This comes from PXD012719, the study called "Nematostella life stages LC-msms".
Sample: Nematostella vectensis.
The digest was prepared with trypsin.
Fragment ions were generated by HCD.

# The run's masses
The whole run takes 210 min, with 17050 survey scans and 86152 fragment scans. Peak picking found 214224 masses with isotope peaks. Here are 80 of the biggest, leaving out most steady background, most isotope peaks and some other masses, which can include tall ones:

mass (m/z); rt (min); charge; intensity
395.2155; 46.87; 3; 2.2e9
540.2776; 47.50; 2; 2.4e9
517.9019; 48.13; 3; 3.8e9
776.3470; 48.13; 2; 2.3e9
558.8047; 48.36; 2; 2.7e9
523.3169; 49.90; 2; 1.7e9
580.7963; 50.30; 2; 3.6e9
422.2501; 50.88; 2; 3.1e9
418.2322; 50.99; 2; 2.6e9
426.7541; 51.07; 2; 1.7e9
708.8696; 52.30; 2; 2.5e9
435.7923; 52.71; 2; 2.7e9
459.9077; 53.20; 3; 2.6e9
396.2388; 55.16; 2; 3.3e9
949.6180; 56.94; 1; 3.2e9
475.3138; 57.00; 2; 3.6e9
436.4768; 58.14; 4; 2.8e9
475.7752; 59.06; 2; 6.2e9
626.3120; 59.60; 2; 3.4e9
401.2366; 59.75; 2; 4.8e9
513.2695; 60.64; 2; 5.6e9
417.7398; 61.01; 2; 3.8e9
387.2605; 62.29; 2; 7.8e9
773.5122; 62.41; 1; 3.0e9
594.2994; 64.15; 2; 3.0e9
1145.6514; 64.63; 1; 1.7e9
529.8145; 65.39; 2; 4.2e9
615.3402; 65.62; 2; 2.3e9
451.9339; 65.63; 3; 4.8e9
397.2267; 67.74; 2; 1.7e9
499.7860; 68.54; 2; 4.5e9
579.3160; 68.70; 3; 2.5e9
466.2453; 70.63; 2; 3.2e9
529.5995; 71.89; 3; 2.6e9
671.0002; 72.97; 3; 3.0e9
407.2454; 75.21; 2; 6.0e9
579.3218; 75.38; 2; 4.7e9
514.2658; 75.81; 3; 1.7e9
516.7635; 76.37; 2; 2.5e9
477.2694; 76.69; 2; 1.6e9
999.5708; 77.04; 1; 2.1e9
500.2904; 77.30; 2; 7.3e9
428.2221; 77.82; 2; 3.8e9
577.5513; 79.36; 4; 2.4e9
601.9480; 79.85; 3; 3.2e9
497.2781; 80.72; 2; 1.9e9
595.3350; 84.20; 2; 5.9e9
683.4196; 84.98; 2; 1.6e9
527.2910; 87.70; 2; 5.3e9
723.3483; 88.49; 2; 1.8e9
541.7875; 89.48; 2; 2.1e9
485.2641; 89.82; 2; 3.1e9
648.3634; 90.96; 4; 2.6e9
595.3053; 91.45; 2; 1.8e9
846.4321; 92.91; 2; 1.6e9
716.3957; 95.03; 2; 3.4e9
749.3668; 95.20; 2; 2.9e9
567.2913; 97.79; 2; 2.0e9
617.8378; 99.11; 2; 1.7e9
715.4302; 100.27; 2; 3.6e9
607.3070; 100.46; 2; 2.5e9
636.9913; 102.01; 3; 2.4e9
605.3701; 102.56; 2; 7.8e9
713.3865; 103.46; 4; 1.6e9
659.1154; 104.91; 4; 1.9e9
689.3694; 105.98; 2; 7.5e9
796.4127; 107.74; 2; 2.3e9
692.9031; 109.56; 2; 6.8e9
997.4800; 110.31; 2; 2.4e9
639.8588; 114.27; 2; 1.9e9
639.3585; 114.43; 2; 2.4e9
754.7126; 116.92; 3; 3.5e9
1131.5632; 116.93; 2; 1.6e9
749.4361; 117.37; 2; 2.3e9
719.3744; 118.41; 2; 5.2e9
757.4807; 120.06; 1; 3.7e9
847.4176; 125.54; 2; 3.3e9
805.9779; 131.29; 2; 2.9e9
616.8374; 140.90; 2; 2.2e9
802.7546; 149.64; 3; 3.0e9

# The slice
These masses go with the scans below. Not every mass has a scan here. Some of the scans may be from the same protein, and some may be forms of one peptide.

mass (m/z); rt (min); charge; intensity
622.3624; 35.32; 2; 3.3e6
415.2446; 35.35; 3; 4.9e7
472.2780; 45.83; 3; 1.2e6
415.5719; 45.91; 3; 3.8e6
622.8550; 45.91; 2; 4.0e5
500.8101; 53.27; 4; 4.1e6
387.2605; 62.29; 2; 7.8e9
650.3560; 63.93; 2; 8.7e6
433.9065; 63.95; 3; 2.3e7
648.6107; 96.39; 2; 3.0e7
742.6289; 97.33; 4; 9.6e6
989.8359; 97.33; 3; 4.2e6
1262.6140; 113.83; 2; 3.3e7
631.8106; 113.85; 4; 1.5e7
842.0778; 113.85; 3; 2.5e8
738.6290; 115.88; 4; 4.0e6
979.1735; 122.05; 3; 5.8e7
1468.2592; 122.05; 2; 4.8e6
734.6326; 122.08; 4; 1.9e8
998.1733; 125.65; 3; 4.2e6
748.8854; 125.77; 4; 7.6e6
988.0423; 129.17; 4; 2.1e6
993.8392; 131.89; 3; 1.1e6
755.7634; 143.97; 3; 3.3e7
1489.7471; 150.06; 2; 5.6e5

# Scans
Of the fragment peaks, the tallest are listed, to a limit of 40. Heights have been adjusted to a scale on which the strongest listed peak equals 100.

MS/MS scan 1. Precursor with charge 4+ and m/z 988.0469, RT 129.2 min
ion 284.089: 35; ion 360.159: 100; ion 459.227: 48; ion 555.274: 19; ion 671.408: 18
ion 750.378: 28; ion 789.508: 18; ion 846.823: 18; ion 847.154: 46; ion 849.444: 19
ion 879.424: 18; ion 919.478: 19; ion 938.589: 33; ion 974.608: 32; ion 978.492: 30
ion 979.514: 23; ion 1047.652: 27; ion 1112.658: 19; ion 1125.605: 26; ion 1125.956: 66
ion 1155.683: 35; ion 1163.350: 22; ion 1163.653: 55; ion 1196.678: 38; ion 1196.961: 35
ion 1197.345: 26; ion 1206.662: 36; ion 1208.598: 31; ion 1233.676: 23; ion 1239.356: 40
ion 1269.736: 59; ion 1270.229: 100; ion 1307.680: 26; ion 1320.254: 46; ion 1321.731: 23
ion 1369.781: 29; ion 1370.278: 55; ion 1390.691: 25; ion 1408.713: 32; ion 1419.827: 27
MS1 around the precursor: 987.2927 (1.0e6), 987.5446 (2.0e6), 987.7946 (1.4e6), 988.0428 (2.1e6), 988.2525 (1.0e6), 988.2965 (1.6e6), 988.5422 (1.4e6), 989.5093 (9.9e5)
Proposed peptides:
1. MVEVLAEEAHVVTPMSEFAGQIHAIVKQKLVLLSTK with an M+3 precursor (fairly high)
Protein: Vitellogenin (NEMVEDRAFT_v1g205229, A7S177)
Peak identities:
360.159,b3
459.227,b4
555.274,b10 2+
789.508,y14 2+
846.823,y23 3+
847.154,y23 3+ isotope
938.589,y17 2+
1047.652,y19 2+
1155.683,y21 2+
1208.598,b11
1233.676,b34 3+
1239.356,y34 3+
1269.736,y23 2+
1270.229,y23 2+ isotope
1307.680,b12
1320.254,y24 2+
1369.781,y25 2+
1370.278,y25 2+ isotope
1390.691,b13-H2O
1408.713,b13

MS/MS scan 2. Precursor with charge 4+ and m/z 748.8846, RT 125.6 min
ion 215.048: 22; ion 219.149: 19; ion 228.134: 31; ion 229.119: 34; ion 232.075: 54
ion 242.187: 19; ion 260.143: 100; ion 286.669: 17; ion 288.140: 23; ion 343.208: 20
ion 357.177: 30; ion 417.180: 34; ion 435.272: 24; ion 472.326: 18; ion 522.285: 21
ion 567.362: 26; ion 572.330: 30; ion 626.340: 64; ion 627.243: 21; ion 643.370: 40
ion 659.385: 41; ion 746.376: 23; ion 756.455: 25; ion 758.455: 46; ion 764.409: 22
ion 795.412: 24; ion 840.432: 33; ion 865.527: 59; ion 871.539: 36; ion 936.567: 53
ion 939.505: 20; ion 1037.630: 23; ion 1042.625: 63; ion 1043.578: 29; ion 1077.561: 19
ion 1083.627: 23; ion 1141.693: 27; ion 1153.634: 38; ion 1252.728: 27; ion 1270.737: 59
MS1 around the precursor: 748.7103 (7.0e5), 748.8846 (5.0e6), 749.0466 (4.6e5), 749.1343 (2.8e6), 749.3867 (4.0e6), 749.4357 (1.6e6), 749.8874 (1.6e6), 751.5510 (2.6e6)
Proposed peptides:
1. [Carbamidomethyl]-MVEVLAEEAHVVTPMSEFAGQIHAIVK (very low)
2. M[Carbamidomethyl]VEVLAEEAHVVTPMSEFAGQIHAIVK (very low)
3. MVE[Carbamidomethyl]VLAEEAHVVTPMSEFAGQIHAIVK (very low)
The doubt is over which residue is modified.
Protein: Vitellogenin (NEMVEDRAFT_v1g205229, A7S177), if the peptide is right
Peak identities for the leading candidate:
260.143,a2
288.140,b2
417.180,b3
435.272,internal IHAI
567.362,y5
764.409,y14 2+
865.527,y8
936.567,y9
1083.627,y10

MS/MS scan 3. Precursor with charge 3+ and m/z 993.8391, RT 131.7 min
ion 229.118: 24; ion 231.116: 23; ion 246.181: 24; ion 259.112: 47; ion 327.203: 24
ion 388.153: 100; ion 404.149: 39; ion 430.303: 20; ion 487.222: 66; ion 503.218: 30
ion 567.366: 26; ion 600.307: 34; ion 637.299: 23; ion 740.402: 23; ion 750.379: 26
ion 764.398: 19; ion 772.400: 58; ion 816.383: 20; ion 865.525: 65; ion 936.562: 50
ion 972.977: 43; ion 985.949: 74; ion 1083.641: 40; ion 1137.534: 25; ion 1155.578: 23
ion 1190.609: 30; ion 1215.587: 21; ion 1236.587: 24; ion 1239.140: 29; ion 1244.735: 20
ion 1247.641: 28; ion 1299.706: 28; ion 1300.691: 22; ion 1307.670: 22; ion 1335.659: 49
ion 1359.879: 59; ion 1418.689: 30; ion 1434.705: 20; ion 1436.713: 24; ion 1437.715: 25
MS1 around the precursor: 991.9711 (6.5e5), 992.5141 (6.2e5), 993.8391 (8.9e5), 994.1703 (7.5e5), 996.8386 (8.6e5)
Proposed peptides:
1. [Formyl]-MVEVLAEEAHVVTPM[Oxidation]SEFAGQIHAIVK (medium)
Protein: Vitellogenin (NEMVEDRAFT_v1g205229, A7S177), if the peptide is right
Peak identities:
229.118,internal VE
231.116,a2
246.181,y2
259.112,b2
388.153,b3
430.303,y4
487.222,b4
567.366,y5
600.307,b5
740.402,y14-CH4SO 2+
772.400,y14 2+
865.525,y8
936.562,y9
1083.641,y10
1137.534,b10
1190.609,y22 2+
1236.587,b11
1299.706,y12
1307.670,a12
1335.659,b12
1418.689,b13-H2O
1436.713,b13
1437.715,b13 isotope

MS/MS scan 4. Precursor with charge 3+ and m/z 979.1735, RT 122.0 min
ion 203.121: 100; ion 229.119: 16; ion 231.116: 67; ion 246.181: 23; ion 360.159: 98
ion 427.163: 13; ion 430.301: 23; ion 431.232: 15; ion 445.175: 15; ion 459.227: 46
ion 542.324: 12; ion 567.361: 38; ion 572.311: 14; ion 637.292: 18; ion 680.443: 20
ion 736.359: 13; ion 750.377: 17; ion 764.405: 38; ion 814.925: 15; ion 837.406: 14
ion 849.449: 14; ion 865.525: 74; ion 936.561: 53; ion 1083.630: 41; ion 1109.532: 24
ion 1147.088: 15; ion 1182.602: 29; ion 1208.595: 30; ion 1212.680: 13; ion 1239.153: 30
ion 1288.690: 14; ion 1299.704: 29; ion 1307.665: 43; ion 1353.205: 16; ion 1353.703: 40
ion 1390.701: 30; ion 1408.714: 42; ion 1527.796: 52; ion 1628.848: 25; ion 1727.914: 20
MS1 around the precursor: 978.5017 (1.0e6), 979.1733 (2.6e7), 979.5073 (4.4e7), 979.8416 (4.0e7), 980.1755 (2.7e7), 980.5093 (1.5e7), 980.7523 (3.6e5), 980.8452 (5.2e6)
Proposed peptides:
1. MVEVLAEEAHVVTPMSEFAGQIHAIVK (high)
Protein: Vitellogenin (NEMVEDRAFT_v1g205229, A7S177)
Peak identities:
203.121,a2
229.119,internal VE
231.116,b2
246.181,y2
360.159,b3
430.301,y4
431.232,a4
445.175,internal PMSE
459.227,b4
542.324,y10 2+
567.361,y5
572.311,b5
680.443,y6
764.405,y14 2+
814.925,y15 2+
865.525,y8
936.561,y9
1083.630,y10
1109.532,b10
1147.088,y21 2+
1182.602,y22 2+
1208.595,b11
1212.680,y11
1239.153,y23 2+
1288.690,y24 2+
1299.704,y12
1307.665,b12
1353.205,y25 2+
1353.703,y25 2+ isotope
1390.701,b13-H2O
1408.714,b13
1527.796,y14
1628.848,y15
1727.914,y16

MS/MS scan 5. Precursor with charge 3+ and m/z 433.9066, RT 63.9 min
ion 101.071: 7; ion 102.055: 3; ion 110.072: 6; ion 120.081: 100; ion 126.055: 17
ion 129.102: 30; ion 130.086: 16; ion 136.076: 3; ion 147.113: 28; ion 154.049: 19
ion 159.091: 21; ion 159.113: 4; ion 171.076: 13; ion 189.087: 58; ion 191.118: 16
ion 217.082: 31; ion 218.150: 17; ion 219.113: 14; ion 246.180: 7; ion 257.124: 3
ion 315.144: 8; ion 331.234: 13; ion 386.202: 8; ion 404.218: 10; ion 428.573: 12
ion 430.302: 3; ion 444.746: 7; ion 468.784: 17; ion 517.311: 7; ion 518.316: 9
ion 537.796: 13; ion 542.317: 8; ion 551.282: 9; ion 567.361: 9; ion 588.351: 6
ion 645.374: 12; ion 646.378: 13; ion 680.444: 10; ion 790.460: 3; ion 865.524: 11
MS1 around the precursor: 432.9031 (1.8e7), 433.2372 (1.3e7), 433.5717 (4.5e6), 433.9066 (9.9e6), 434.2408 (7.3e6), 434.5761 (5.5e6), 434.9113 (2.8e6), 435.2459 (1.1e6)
Compared with scan 4, the neutral mass is about 1635.80 Da lighter. The peaks in common include scan 4's y2, y4, y5, y6, y8 and y10 2+.
Proposed peptides:
1. SEFAGQIHAIVK (high)
Protein: Vitellogenin (NEMVEDRAFT_v1g205229, A7S177)
Peak identities:
101.071,Q immonium
102.055,E immonium
110.072,H immonium
120.081,F immonium
129.102,y1-H2O
130.086,y1-NH3
147.113,y1
189.087,a2
191.118,internal FA-CO
217.082,b2
219.113,internal FA
246.180,y2
257.124,internal AGQ
430.302,y4
468.784,y9 2+
542.317,y10 2+
567.361,y5
680.444,y6
865.524,y8

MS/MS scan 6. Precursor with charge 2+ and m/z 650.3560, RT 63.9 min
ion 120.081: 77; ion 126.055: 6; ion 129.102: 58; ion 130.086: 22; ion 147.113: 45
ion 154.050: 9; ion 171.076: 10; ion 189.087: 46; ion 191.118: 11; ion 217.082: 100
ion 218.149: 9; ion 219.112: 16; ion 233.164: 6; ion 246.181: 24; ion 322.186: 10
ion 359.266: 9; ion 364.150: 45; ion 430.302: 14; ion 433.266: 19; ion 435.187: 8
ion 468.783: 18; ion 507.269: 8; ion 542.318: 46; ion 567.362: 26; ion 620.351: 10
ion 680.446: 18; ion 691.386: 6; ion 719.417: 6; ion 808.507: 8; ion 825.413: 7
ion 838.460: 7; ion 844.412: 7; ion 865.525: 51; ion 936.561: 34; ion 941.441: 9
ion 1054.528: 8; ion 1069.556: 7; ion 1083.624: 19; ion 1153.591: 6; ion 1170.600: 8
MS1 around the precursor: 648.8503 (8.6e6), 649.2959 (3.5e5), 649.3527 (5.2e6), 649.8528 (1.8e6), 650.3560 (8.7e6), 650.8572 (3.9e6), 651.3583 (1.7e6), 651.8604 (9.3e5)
Same neutral mass as scan 5, at another charge and at about the same time. Shared peaks include scan 5's y1, y2, y4, y5, y6, y8, y9 2+ and y10 2+.
Proposed peptides:
1. SEFAGQIHAIVK (high)
Protein: Vitellogenin (NEMVEDRAFT_v1g205229, A7S177)
Peak identities:
120.081,F immonium
129.102,y1-H2O
130.086,y1-NH3
147.113,y1
189.087,a2
191.118,internal FA-CO
217.082,b2
219.112,internal FA
246.181,y2
322.186,internal IHA
359.266,y3
364.150,b3
430.302,y4
433.266,y8 2+
435.187,b4
468.783,y9 2+
542.318,y10 2+
567.362,y5
680.446,y6
808.507,y7
865.525,y8
936.561,y9
941.441,b9
1054.528,b10
1083.624,y10
1153.591,b11

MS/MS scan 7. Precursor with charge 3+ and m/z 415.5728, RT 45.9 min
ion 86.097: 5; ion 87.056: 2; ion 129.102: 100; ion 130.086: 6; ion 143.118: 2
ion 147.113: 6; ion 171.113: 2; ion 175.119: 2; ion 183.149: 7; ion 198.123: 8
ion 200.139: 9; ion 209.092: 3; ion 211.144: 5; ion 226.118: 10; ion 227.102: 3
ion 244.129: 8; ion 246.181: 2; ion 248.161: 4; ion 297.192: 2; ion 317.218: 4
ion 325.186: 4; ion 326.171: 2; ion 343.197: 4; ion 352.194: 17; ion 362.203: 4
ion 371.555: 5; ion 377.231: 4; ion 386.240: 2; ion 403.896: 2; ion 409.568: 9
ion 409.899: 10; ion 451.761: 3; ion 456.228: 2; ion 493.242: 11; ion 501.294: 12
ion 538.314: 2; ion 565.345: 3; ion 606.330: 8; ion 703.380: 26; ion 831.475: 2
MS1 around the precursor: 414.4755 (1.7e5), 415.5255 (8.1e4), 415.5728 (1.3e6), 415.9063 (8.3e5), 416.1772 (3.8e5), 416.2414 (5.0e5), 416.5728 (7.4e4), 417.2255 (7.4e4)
Proposed peptides:
1. N[Deamidated]KVAKPLMNTK (high)
Protein: Vitellogenin (NEMVEDRAFT_v1g205229, A7S177)
Peak identities:
86.097,L/I immonium
87.056,N immonium
129.102,y1-H2O
130.086,y1-NH3
143.118,internal VA-CO
147.113,y1
171.113,internal VA
183.149,internal PL-CO
200.139,internal AK
211.144,internal PL
226.118,b2-H2O
227.102,b2-NH3
244.129,b2
248.161,y2
297.192,internal AKP
325.186,b3-H2O
326.171,b3-NH3
343.197,b3
352.194,y6 2+
362.203,y3
377.231,y10 3+
409.568,prec-H2O 3+
409.899,prec-NH3 3+
451.761,y8 2+
456.228,internal PLMN
493.242,y4
501.294,y9 2+
565.345,y10 2+
606.330,y5
703.380,y6
831.475,y7

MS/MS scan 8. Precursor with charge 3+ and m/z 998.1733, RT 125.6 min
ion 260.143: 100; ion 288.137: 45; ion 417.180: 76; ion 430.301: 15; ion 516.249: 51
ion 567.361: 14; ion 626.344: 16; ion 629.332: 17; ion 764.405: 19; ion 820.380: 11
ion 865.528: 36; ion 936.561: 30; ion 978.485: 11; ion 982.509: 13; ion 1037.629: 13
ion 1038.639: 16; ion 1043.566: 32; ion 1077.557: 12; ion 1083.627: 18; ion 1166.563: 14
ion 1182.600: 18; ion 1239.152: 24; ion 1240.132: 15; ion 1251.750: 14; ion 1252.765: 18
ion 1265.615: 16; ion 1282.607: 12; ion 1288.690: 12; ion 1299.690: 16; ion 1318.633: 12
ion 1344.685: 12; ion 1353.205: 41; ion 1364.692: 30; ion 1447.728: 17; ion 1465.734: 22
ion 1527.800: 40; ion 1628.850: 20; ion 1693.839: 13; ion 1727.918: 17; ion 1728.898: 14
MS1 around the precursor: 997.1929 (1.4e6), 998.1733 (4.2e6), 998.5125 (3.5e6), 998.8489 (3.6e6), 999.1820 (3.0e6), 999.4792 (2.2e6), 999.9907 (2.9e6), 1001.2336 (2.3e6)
Proposed peptides:
1. [Carbamidomethyl]-MVEVLAEEAHVVTPMSEFAGQIHAIVK (very low)
2. M[Carbamidomethyl]VEVLAEEAHVVTPMSEFAGQIHAIVK (very low)
The doubt is over which residue is modified.
Protein: Vitellogenin (NEMVEDRAFT_v1g205229, A7S177), if the peptide is right
Peak identities for the leading candidate:
260.143,a2
288.137,b2
417.180,b3
430.301,y4
516.249,b4
567.361,y5
629.332,b5
764.405,y14 2+
865.528,y8
936.561,y9
982.509,y18 2+
1083.627,y10
1166.563,b10
1182.600,y22 2+
1239.152,y23 2+
1265.615,b11
1288.690,y24 2+
1299.690,y12
1344.685,y25-NH3 2+
1353.205,y25 2+
1364.692,b12
1447.728,b13-H2O
1465.734,b13
1527.800,y14
1628.850,y15
1693.839,b15
1727.918,y16

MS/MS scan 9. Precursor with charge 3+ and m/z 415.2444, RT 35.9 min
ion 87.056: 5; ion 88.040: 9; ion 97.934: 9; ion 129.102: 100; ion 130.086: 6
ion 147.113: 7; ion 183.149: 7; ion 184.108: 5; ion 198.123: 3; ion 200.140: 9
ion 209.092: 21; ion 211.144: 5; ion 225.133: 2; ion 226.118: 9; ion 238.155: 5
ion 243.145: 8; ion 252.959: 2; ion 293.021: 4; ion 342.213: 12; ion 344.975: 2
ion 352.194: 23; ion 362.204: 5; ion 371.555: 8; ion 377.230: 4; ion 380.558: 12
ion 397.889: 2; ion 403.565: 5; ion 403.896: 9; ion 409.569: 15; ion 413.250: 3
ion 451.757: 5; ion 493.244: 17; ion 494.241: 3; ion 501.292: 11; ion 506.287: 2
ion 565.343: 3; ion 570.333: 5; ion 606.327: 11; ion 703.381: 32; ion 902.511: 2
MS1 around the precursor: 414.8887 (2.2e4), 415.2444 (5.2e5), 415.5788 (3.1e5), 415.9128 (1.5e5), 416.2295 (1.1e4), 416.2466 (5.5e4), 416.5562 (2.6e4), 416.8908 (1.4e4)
Compared with scan 7, this peptide measures about 0.99 Da lighter. Recurring here: scan 7's y4, y5, y6, y6 2+, y8 2+, y9 2+, y10 2+ and y10 3+. Shifted by that mass: that scan's b2 to 243.145, b3 to 342.213.
Proposed peptides:
1. NKVAKPLMNTK (high)
Protein: Vitellogenin (NEMVEDRAFT_v1g205229, A7S177)
Peak identities:
87.056,a1
129.102,y1-H2O
130.086,y1-NH3
147.113,y1
183.149,internal PL-CO
198.123,b4-H2O 2+
200.140,internal AK
211.144,internal PL
225.133,b2-H2O
226.118,b2-NH3
243.145,b2
342.213,b3
352.194,y6 2+
362.204,y3
377.230,y10 3+
409.569,prec-NH3 3+
413.250,b4
451.757,y8 2+
493.244,y4
501.292,y9 2+
565.343,y10 2+
606.327,y5
703.381,y6
902.511,y8

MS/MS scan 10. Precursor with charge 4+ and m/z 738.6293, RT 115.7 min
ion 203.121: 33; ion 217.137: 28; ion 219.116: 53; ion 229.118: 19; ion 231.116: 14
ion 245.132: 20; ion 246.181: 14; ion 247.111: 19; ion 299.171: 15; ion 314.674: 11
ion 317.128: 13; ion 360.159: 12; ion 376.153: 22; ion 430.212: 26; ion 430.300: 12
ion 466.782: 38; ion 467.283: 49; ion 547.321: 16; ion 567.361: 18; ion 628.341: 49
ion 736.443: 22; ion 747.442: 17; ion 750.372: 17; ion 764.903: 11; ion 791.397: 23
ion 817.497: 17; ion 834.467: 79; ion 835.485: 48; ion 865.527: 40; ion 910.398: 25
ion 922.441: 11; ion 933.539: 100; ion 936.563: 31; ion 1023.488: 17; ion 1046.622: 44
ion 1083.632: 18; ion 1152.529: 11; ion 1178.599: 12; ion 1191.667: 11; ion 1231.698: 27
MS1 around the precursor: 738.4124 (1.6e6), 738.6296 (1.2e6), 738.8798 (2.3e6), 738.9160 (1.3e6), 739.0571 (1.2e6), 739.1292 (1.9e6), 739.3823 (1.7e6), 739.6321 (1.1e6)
Compared with scan 4, this peptide measures about 15.99 Da heavier. Shared peaks include that scan's b2, b3, y2, y4, y5, y8, y9 and y10.
Proposed peptides:
1. MVEVLAEEAHVVTPM[Oxidation]SEFAGQIHAIVK (medium)
2. M[Oxidation]VEVLAEEAHVVTPMSEFAGQIHAIVK (very low)
The doubt is over which residue is modified.
Protein: Vitellogenin (NEMVEDRAFT_v1g205229, A7S177)
Peak identities for the leading candidate:
203.121,a2
231.116,b2
246.181,y2
360.159,b3
430.300,y4
567.361,y5
865.527,y8
936.563,y9
1083.632,y10

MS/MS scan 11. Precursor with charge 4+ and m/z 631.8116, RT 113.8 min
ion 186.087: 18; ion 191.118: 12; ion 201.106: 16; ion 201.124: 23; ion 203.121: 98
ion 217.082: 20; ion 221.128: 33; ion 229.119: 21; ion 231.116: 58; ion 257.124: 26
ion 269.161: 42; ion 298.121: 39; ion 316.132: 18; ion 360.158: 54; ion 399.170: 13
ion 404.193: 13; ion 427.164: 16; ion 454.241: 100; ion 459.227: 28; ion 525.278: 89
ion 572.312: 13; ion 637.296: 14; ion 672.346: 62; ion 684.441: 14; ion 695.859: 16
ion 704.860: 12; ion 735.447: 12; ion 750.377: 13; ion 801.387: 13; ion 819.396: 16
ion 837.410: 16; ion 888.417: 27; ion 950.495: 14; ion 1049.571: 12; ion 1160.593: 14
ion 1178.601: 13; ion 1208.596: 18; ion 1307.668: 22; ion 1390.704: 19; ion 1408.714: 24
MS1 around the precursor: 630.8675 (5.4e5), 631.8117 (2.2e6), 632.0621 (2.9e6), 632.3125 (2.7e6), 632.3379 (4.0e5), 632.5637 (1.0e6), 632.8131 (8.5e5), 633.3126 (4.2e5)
Against scan 4, this peptide measures about 411.28 Da lighter. The peaks in common include scan 4's b2, b3, b4, b5, b11, b12 and b13. Moved by the same mass: that scan's y6 to 269.161 (y2 here), y8 to 454.241 (y4 here), y9 to 525.278 (y5 here), y10 to 672.346 (y6 here), y11 to 801.387 (y7 here).
Proposed peptides:
1. MVEVLAEEAHVVTPMSEFAGQIH (high)
Protein: Vitellogenin (NEMVEDRAFT_v1g205229, A7S177)
Peak identities:
186.087,internal GQ
201.124,internal VT
203.121,a2
217.082,internal SE
229.119,internal VE
231.116,b2
257.124,internal AGQ
269.161,y2
298.121,internal PMS-H2O
316.132,internal PMS
360.158,b3
404.193,internal FAGQ
454.241,y4
459.227,b4
525.278,y5
572.312,b5
672.346,y6
695.859,b13-H2O 2+
704.860,b13 2+
801.387,y7
888.417,y8
1208.596,b11
1307.668,b12
1390.704,b13-H2O
1408.714,b13

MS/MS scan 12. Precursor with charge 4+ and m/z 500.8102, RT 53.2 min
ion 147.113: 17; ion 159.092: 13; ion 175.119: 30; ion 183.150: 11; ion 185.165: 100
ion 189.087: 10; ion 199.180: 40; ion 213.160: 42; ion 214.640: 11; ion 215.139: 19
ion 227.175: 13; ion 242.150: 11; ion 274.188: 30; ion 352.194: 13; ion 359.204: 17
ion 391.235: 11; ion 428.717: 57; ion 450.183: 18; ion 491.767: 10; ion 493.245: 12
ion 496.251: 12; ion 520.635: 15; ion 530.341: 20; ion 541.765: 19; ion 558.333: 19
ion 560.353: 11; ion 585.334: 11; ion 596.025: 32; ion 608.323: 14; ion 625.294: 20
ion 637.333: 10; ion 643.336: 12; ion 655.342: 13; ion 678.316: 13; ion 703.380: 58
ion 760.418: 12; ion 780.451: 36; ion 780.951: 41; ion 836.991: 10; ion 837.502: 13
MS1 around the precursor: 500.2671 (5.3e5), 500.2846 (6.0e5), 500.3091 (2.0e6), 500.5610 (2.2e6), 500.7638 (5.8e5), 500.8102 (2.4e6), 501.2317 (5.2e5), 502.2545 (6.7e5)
Proposed peptides:
1. LVLLSTKNKVAKPLMNTK with an M+2 precursor (fairly high)
Protein: Vitellogenin (NEMVEDRAFT_v1g205229, A7S177)
Peak identities:
147.113,y1
185.165,a2
189.087,internal ST
199.180,internal LL-CO
213.160,b2
227.175,internal LL
352.194,y6 2+
493.245,y4
520.635,y14 3+
558.333,y15 3+
596.025,y16 3+
703.380,y6
780.451,y14 2+
780.951,y14 2+ isotope
836.991,y15 2+

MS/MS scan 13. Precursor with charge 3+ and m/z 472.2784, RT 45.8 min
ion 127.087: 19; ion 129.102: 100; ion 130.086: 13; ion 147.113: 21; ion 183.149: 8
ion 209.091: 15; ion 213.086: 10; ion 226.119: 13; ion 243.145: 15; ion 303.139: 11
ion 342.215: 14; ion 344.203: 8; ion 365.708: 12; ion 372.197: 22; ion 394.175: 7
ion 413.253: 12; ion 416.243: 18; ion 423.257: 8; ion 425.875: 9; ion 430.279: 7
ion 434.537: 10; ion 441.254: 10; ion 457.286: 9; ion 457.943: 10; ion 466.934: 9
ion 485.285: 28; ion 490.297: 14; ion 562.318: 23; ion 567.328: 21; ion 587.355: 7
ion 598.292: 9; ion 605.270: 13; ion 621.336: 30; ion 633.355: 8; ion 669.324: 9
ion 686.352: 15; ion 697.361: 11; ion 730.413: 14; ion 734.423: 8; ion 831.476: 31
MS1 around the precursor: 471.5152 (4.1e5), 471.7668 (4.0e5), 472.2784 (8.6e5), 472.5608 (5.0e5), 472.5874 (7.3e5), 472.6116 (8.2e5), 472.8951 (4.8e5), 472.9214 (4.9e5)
Proposed peptides: no peptide assigned

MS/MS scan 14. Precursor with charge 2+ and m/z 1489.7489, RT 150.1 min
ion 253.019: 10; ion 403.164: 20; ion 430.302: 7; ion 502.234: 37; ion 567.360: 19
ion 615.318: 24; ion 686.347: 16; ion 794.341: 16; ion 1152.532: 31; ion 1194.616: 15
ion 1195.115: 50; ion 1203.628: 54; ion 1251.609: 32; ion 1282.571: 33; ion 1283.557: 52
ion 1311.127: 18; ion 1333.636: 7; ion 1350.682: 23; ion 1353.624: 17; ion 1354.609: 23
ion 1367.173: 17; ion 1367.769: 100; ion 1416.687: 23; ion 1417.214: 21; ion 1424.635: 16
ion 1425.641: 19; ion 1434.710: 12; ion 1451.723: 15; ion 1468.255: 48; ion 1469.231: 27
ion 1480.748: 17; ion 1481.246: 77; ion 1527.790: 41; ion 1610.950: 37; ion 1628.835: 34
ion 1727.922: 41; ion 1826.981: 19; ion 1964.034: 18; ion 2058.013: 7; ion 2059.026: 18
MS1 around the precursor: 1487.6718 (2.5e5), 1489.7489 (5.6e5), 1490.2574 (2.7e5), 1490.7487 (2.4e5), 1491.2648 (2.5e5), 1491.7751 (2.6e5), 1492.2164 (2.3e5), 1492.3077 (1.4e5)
Relative to scan 4, the neutral mass is about 42.98 Da heavier. The peaks in common include that scan's y4, y5, y14, y15 and y16. Moved by the same mass: that scan's b10 to 1152.532, b13 to 1451.723.
Proposed peptides:
1. [Carbamyl]-MVEVLAEEAHVVTPMSEFAGQIHAIVK (low)
Protein: Vitellogenin (NEMVEDRAFT_v1g205229, A7S177), if the peptide is right
Peak identities:
403.164,b3
430.302,y4
502.234,b4
567.360,y5
615.318,b5
686.347,b6
1152.532,b10
1251.609,b11
1350.682,b12
1367.173,b25 2+
1416.687,b26 2+
1451.723,b13
1480.748,prec-H2O 2+
1481.246,prec-NH3 2+
1527.790,y14
1628.835,y15
1727.922,y16
1826.981,y17
1964.034,y18

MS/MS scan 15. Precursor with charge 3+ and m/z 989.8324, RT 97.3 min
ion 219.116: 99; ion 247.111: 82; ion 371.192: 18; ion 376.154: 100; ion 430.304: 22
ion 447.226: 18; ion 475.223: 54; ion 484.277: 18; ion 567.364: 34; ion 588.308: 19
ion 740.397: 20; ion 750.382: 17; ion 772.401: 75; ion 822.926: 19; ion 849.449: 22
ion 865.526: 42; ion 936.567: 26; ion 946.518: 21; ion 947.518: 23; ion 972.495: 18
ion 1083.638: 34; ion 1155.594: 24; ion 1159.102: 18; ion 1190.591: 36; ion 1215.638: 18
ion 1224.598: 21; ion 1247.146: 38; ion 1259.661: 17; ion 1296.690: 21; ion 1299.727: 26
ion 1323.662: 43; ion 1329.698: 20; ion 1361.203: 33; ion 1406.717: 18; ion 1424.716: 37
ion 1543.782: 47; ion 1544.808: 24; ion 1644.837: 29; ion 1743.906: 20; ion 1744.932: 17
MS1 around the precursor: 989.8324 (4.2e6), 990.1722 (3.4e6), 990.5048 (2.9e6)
Compared with scan 4, this peptide measures about 31.98 Da heavier. Shared peaks include that scan's y4, y5, y8, y9 and y10.
Proposed peptides:
1. M[Oxidation]VEVLAEEAHVVTPM[Oxidation]SEFAGQIHAIVK (high)
Protein: Vitellogenin (NEMVEDRAFT_v1g205229, A7S177)
Peak identities:
219.116,a2
247.111,b2
376.154,b3
430.304,y4
447.226,a4
475.223,b4
567.364,y5
588.308,b5
772.401,y14 2+
822.926,y15 2+
865.526,y8
936.567,y9
1083.638,y10
1190.591,y22 2+
1224.598,b11
1247.146,y23 2+
1259.661,b12-CH4SO
1296.690,y24 2+
1323.662,b12
1361.203,y25 2+
1406.717,b13-H2O
1424.716,b13
1543.782,y14
1644.837,y15
1743.906,y16

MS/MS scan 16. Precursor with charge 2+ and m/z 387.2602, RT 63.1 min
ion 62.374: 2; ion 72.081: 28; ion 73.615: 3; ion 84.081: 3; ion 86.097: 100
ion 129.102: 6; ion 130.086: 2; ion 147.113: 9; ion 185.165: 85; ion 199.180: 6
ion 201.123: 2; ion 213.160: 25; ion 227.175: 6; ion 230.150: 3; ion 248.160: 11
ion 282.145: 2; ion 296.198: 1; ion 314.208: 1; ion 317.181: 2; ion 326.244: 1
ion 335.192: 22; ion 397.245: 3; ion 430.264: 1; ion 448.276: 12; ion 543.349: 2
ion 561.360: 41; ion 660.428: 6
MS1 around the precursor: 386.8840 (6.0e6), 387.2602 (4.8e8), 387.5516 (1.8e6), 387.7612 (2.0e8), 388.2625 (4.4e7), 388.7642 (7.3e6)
Proposed peptides:
1. LVLLSTK (high)
Protein: Vitellogenin (NEMVEDRAFT_v1g205229, A7S177)
Peak identities:
72.081,V immonium
84.081,K-NH3 immonium
86.097,L/I immonium
129.102,y1-H2O
130.086,y1-NH3
147.113,y1
185.165,a2
199.180,internal LL-CO
201.123,internal LS
213.160,b2
227.175,internal LL
230.150,y2-H2O
248.160,y2
296.198,internal LLS-H2O
314.208,internal LLS
317.181,y3-H2O
326.244,b3
335.192,y3
430.264,y4-H2O
448.276,y4
543.349,y5-H2O
561.360,y5
660.428,y6

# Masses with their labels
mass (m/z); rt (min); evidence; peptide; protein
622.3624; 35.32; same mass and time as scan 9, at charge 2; NKVAKPLMNTK; Vitellogenin (A7S177)
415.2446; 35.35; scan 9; NKVAKPLMNTK; Vitellogenin (A7S177)
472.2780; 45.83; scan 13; unknown; -
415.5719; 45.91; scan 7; N[Deamidated]KVAKPLMNTK; Vitellogenin (A7S177)
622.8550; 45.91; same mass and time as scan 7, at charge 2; N[Deamidated]KVAKPLMNTK; Vitellogenin (A7S177)
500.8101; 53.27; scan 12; LVLLSTKNKVAKPLMNTK with an M+2 precursor; Vitellogenin (A7S177)
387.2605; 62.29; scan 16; LVLLSTK; Vitellogenin (A7S177)
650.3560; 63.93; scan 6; SEFAGQIHAIVK; Vitellogenin (A7S177)
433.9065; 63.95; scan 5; SEFAGQIHAIVK; Vitellogenin (A7S177)
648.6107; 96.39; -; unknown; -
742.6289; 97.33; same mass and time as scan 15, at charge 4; M[Oxidation]VEVLAEEAHVVTPM[Oxidation]SEFAGQIHAIVK; Vitellogenin (A7S177)
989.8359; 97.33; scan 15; M[Oxidation]VEVLAEEAHVVTPM[Oxidation]SEFAGQIHAIVK; Vitellogenin (A7S177)
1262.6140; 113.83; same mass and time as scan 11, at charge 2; MVEVLAEEAHVVTPMSEFAGQIH; Vitellogenin (A7S177)
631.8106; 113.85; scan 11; MVEVLAEEAHVVTPMSEFAGQIH; Vitellogenin (A7S177)
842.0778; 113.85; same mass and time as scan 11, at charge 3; MVEVLAEEAHVVTPMSEFAGQIH; Vitellogenin (A7S177)
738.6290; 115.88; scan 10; MVEVLAEEAHVVTPM[Oxidation]SEFAGQIHAIVK (site uncertain); Vitellogenin (A7S177)
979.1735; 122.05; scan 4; MVEVLAEEAHVVTPMSEFAGQIHAIVK; Vitellogenin (A7S177)
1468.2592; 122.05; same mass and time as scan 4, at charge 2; MVEVLAEEAHVVTPMSEFAGQIHAIVK; Vitellogenin (A7S177)
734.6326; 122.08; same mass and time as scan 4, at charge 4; MVEVLAEEAHVVTPMSEFAGQIHAIVK; Vitellogenin (A7S177)
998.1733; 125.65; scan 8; [Carbamidomethyl]-MVEVLAEEAHVVTPMSEFAGQIHAIVK (only a guess); Vitellogenin (A7S177), if the peptide is right
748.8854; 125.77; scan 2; [Carbamidomethyl]-MVEVLAEEAHVVTPMSEFAGQIHAIVK (only a guess); Vitellogenin (A7S177), if the peptide is right
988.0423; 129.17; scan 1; MVEVLAEEAHVVTPMSEFAGQIHAIVKQKLVLLSTK with an M+3 precursor; Vitellogenin (A7S177)
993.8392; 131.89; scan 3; [Formyl]-MVEVLAEEAHVVTPM[Oxidation]SEFAGQIHAIVK (uncertain); Vitellogenin (A7S177), if the peptide is right
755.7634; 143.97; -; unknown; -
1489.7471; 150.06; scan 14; [Carbamyl]-MVEVLAEEAHVVTPMSEFAGQIHAIVK (uncertain); Vitellogenin (A7S177), if the peptide is right

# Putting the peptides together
- Scans 1, 4, 5, 6, 7, 9, 10, 11, 12, 15 and 16: 7 peptides of Vitellogenin (NEMVEDRAFT_v1g205229, A7S177). These scans cover residues 308-354 of its 1488 residues. Scans 2, 3, 8 and 14 may belong here too.